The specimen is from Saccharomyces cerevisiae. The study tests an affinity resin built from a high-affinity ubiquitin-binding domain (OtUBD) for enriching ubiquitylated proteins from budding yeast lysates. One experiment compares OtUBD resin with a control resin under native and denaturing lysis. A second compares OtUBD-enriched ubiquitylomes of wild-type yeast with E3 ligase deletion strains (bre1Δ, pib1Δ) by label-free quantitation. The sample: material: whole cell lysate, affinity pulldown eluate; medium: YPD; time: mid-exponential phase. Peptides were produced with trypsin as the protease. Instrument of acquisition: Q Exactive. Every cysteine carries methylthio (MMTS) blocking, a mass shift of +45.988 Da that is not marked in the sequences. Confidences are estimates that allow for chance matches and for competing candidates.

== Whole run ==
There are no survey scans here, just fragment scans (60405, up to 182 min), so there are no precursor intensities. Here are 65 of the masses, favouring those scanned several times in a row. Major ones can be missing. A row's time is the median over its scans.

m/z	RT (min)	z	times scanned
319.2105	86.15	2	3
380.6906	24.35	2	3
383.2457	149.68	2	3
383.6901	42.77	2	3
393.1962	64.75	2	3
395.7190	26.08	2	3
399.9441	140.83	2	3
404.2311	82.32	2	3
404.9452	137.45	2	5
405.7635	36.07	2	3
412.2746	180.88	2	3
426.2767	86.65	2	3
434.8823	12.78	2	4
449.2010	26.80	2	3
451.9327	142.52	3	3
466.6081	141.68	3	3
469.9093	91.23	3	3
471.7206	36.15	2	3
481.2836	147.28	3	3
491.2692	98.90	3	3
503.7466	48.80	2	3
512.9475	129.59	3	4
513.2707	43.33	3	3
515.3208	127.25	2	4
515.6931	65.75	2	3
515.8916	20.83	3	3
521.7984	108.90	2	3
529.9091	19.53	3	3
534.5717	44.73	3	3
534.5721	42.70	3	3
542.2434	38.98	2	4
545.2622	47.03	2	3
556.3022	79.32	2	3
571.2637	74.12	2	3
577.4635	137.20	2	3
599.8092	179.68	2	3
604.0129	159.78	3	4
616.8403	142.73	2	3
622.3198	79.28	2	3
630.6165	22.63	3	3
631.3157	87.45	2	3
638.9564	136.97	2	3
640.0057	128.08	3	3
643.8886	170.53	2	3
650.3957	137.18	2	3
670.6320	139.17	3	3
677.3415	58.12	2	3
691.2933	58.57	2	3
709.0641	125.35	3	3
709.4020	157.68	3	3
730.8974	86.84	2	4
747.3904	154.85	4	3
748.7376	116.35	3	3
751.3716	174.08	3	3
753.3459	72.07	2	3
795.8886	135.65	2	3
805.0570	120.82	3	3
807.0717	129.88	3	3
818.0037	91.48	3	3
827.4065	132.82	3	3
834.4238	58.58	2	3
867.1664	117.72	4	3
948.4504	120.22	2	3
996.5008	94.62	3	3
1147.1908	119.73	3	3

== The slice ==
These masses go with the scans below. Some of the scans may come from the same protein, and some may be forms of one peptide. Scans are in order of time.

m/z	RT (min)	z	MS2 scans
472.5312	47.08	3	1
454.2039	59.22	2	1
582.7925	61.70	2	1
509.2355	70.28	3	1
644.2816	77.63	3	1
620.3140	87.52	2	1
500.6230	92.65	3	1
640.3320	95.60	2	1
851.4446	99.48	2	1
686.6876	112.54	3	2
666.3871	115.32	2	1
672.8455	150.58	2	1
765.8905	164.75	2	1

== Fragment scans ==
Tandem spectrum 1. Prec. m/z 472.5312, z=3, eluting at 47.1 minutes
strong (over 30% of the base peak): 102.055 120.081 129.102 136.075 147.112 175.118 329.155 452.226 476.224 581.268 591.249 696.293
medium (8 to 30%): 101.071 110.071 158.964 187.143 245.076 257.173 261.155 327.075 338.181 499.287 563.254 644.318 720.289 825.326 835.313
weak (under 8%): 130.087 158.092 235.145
Top candidate: RGDFDEDENYR (99%)
Protein: Nuclear cap-binding protein complex subunit 1 (STO1, P34160)
Annotation: 175.118 [y1]; 338.181 [y2]; 452.226 [y3]; 581.268 [y4]; 696.293 [y5]; 825.326 [y6]; 329.155 [b3]; 476.224 [b4]; 591.249 [b5]; 720.289 [b6]; 835.313 [b7]; 158.092 [y1-NH3]; 563.254 [y4-H2O]; 245.076 [DE internal]; 102.055 [immonium E]; 120.081 [immonium F]; 136.075 [immonium Y]

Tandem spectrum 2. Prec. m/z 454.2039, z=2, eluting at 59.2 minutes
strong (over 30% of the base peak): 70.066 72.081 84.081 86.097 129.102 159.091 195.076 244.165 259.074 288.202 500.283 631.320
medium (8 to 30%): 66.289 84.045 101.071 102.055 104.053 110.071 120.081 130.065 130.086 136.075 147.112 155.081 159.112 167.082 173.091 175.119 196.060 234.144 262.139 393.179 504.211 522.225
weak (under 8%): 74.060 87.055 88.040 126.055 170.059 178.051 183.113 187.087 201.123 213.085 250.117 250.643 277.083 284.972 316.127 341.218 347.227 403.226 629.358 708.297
Top candidate: EM[Oxidation]MPDIR (99%)
Protein: Nuclear cap-binding protein complex subunit 1 (STO1, P34160)
Annotation: 175.119 [y1]; 288.202 [y2]; 403.226 [y3]; 500.283 [y4]; 250.643 [y4++]; 631.320 [y5]; 277.083 [b2]; 213.085 [b2-CH4SO]; 259.074 [b2-H2O]; 102.055 [a1]; 70.066 [immonium P]; 84.045 [immonium E-H2O]; 86.097 [immonium L/I]; 88.040 [immonium D]; 104.053 [immonium M]

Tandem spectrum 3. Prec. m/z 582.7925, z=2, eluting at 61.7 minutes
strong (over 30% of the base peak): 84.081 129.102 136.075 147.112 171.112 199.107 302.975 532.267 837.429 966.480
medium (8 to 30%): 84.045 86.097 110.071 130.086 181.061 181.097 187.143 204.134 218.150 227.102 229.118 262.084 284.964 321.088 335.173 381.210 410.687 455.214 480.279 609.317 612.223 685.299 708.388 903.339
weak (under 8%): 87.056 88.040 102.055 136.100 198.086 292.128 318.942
Top candidate: TPEEVEVYAK (99%)
Protein: ISWI chromatin-remodeling complex ATPase ISW2 (ISW2, Q08773)
Annotation: 147.112 [y1]; 218.150 [y2]; 381.210 [y3]; 480.279 [y4]; 609.317 [y5]; 708.388 [y6]; 837.429 [y7]; 966.480 [y8]; 532.267 [y9++]; 199.107 [b2]; 685.299 [b6]; 129.102 [y1-H2O]; 130.086 [y1-NH3]; 181.097 [b2-H2O]; 171.112 [a2]; 227.102 [PE internal]; 229.118 [EV internal]; 455.214 [PEEV internal]; 84.045 [immonium E-H2O]; 84.081 [immonium K-NH3]; 102.055 [immonium E]; 136.075 [immonium Y]

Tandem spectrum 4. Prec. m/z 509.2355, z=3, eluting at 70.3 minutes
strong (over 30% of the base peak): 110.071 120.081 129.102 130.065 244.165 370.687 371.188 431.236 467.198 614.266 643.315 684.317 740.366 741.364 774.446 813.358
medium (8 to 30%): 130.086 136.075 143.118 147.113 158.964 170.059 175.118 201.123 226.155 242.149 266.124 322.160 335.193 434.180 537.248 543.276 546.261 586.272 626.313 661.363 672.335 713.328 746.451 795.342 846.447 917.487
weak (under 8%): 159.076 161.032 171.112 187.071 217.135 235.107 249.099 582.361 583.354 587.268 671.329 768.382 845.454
Top candidate: HQSNFVEFSDSTK (99%)
Protein: AP-2 complex subunit sigma (APS2, Q00381)
Annotation: 147.113 [y1]; 335.193 [y3]; 537.248 [y5]; 684.317 [y6]; 813.358 [y7]; 587.268 [y10++]; 266.124 [b2]; 467.198 [b4]; 614.266 [b5]; 713.328 [b6]; 129.102 [y1-H2O]; 130.086 [y1-NH3]; 795.342 [y7-H2O]; 249.099 [b2-NH3]; 586.272 [a5]; 110.071 [immonium H]; 120.081 [immonium F]

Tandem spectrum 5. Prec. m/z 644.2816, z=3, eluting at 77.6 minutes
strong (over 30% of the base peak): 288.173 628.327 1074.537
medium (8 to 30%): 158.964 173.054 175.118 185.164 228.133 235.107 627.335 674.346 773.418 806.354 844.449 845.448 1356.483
Top candidate: GDFDEDENYRDFRPR (90%)
Protein: Nuclear cap-binding protein complex subunit 1 (STO1, P34160)
Annotation: 175.118 [y1]; 288.173 [y4++]; 806.354 [y12++]; 173.054 [b2]; 1356.483 [b11]

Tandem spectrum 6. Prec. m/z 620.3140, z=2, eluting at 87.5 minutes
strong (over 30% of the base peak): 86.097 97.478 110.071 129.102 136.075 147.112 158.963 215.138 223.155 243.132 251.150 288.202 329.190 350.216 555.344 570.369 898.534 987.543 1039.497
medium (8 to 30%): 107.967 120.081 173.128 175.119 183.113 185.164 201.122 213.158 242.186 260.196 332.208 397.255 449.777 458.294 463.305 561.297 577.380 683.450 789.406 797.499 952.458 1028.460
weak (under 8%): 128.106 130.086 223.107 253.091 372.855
Top candidate: VTSYDITGDIR (99%)
Protein: ISWI chromatin-remodeling complex ATPase ISW2 (ISW2, Q08773)
Annotation: 175.119 [y1]; 288.202 [y2]; 561.297 [y5]; 789.406 [y7]; 1039.497 [y9]; 201.122 [b2]; 183.113 [b2-H2O]; 173.128 [a2]; 86.097 [immonium L/I]; 136.075 [immonium Y]
Probable co-eluting peptide: EIVTNILKPGR, charge 2, m/z 620.37; its peaks: 243.132 [b2]; 329.190 [y3]; 570.369 [y5]; 683.450 [y6]; 797.499 [y7]

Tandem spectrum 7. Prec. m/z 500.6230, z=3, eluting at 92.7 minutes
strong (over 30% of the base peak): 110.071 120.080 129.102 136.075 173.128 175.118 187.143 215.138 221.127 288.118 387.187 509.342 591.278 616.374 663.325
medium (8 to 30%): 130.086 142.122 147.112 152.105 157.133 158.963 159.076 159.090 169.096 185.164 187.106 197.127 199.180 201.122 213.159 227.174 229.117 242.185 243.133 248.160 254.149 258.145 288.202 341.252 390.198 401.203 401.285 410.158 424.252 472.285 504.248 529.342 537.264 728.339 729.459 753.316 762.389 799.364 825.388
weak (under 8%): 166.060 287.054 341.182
Top candidate: IKNEQSALSQIIR (90%)
Protein: ISWI chromatin-remodeling complex ATPase ISW2 (ISW2, Q08773)
Annotation: 175.118 [y1]; 288.202 [y2]; 401.285 [y3]; 529.342 [y4]; 616.374 [y5]; 729.459 [y6]; 242.185 [b2]

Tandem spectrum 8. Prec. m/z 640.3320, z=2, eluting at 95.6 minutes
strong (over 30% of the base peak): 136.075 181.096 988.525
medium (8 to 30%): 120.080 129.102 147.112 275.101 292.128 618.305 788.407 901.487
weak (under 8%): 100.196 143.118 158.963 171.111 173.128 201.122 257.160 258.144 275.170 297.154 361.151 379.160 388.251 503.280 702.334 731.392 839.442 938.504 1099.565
Top candidate: YQSLGLDDLQK (99%)
Protein: ISWI chromatin-remodeling complex ATPase ISW2 (ISW2, Q08773)
Annotation: 147.112 [y1]; 275.170 [y2]; 388.251 [y3]; 503.280 [y4]; 618.305 [y5]; 731.392 [y6]; 788.407 [y7]; 901.487 [y8]; 988.525 [y9]; 292.128 [b2]; 379.160 [b3]; 129.102 [y1-H2O]; 257.160 [y2-H2O]; 258.144 [y2-NH3]; 1099.565 [y10-NH3]; 275.101 [b2-NH3]; 361.151 [b3-H2O]; 143.118 [LG-CO internal]; 171.111 [LG internal]; 173.128 [SL-CO internal]; 201.122 [SL internal]; 136.075 [immonium Y]

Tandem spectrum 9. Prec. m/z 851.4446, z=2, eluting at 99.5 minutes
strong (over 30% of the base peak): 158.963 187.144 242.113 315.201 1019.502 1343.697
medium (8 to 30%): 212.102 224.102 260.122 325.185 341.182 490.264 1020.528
Top candidate: ASTVPNLPTTMVTNQK (90%)
Protein: ISWI chromatin-remodeling complex ATPase ISW2 (ISW2, Q08773)
Annotation: 490.264 [y4]; 1019.502 [y9]; 1343.697 [y12]; 260.122 [b3]; 242.113 [b3-H2O]; 341.182 [b4-H2O]; 212.102 [PN internal]; 325.185 [PNL internal]

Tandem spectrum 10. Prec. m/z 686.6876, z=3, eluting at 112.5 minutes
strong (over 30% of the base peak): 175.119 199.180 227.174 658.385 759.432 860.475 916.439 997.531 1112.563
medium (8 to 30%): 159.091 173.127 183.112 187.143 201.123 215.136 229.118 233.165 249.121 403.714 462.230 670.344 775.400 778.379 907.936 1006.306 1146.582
Top candidate: ILFETDNLDHTTPATITR (99%)
Protein: Dynein heavy chain, cytoplasmic (DYN1, P36022)
Annotation: 175.119 [y1]; 658.385 [y6]; 759.432 [y7]; 860.475 [y8]; 997.531 [y9]; 1112.563 [y10]; 670.344 [y12++]; 778.379 [y14++]; 916.439 [y16++]; 227.174 [b2]; 907.936 [y16-NH3++]; 199.180 [a2]; 187.143 [TI-CO internal]; 201.123 [LD-CO internal]; 215.136 [TI internal]; 229.118 [LD internal]

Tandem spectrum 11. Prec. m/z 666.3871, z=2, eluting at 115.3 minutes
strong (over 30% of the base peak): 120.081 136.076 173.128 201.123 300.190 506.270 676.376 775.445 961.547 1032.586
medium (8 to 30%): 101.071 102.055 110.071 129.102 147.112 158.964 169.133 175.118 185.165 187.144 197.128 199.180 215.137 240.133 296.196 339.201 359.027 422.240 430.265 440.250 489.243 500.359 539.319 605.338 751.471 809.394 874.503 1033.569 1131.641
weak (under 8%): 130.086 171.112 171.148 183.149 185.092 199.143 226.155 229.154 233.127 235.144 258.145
Top candidate: SIVASVVAVPYAR (99%)
Protein: Siderophore iron transporter ENB1 (ENB1, Q08299)
Annotation: 175.118 [y1]; 506.270 [y4]; 605.338 [y5]; 676.376 [y6]; 775.445 [y7]; 874.503 [y8]; 961.547 [y9]; 1032.586 [y10]; 1131.641 [y11]; 201.123 [b2]; 300.190 [b3]; 489.243 [y4-NH3]; 440.250 [b5-H2O]; 539.319 [b6-H2O]; 173.128 [a2]; 169.133 [VP-CO internal]; 171.112 [VA internal]; 171.148 [VV-CO internal]; 197.128 [VP internal]; 199.143 [VV internal]; 240.133 [VAS-H2O internal]; 258.145 [VAS internal]; 136.076 [immonium Y]

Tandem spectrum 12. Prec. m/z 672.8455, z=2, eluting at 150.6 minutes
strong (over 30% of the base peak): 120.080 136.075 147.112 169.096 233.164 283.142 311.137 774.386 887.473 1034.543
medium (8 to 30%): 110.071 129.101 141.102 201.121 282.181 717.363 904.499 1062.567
Top candidate: FYFLGNDDLLK (99%)
Protein: Dynein heavy chain, cytoplasmic (DYN1, P36022)
Annotation: 147.112 [y1]; 717.363 [y6]; 774.386 [y7]; 887.473 [y8]; 1034.543 [y9]; 311.137 [b2]; 129.101 [y1-H2O]; 283.142 [a2]; 120.080 [immonium F]; 136.075 [immonium Y]

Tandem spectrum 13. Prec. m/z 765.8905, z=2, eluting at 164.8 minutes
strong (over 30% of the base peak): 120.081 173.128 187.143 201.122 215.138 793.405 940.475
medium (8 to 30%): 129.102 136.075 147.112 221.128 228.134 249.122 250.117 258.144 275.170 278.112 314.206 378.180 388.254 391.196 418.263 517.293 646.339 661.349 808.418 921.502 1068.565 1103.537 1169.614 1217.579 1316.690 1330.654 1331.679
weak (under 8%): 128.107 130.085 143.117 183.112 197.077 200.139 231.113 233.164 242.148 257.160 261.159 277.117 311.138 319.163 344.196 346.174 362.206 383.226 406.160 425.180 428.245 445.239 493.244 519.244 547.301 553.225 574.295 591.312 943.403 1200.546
Top candidate: SIINYFFEELQK (90%)
Protein: Nuclear cap-binding protein complex subunit 1 (STO1, P34160)
Annotation: 147.112 [y1]; 275.170 [y2]; 388.254 [y3]; 517.293 [y4]; 646.339 [y5]; 793.405 [y6]; 940.475 [y7]; 1103.537 [y8]; 1217.579 [y9]; 1330.654 [y10]; 201.122 [b2]; 314.206 [b3]; 428.245 [b4]; 591.312 [b5]; 129.102 [y1-H2O]; 130.085 [y1-NH3]; 257.160 [y2-H2O]; 258.144 [y2-NH3]; 1200.546 [y9-NH3]; 183.112 [b2-H2O]; 173.128 [a2]; 200.139 [IN-CO internal]; 228.134 [IN internal]; 242.148 [LQ internal]; 249.122 [FE-CO internal]; 250.117 [NY-CO internal]; 277.117 [FE internal]; 278.112 [NY internal]; 311.138 [YF internal]; 391.196 [INY internal]; 406.160 [FEE internal]; 425.180 [NYF internal]; 519.244 [FEEL internal]; 553.225 [FFEE internal]; 120.081 [immonium F]; 136.075 [immonium Y]

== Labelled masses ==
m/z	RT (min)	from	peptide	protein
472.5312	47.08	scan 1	RGDFDEDENYR	STO1
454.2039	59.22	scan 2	EM[Oxidation]MPDIR	STO1
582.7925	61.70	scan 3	TPEEVEVYAK	ISW2
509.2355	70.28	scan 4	HQSNFVEFSDSTK	APS2
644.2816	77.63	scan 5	GDFDEDENYRDFRPR	STO1
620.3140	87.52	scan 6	VTSYDITGDIR	ISW2
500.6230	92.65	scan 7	IKNEQSALSQIIR	ISW2
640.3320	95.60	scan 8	YQSLGLDDLQK	ISW2
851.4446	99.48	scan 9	ASTVPNLPTTMVTNQK	ISW2
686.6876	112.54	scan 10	ILFETDNLDHTTPATITR	DYN1
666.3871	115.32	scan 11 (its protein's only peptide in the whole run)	SIVASVVAVPYAR	ENB1 (rests on one peptide)
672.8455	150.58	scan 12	FYFLGNDDLLK	DYN1
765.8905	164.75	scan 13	SIINYFFEELQK	STO1

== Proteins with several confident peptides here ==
- Scans 1, 2, 5 and 13: 4 peptides of Nuclear cap-binding protein complex subunit 1 (STO1, P34160). These scans cover residues 7-22, 38-44 and 113-124 of its 861 residues.
- Scans 3, 6, 7, 8 and 9: 5 peptides of ISWI chromatin-remodeling complex ATPase ISW2 (ISW2, Q08773). These scans cover residues 317-329, 700-710, 817-827, 922-931 and 1089-1104 of its 1120 residues.
- Scans 10 and 12: 2 peptides of Dynein heavy chain, cytoplasmic (DYN1, P36022). These scans cover residues 1537-1547 and 2192-2209 of its 4092 residues.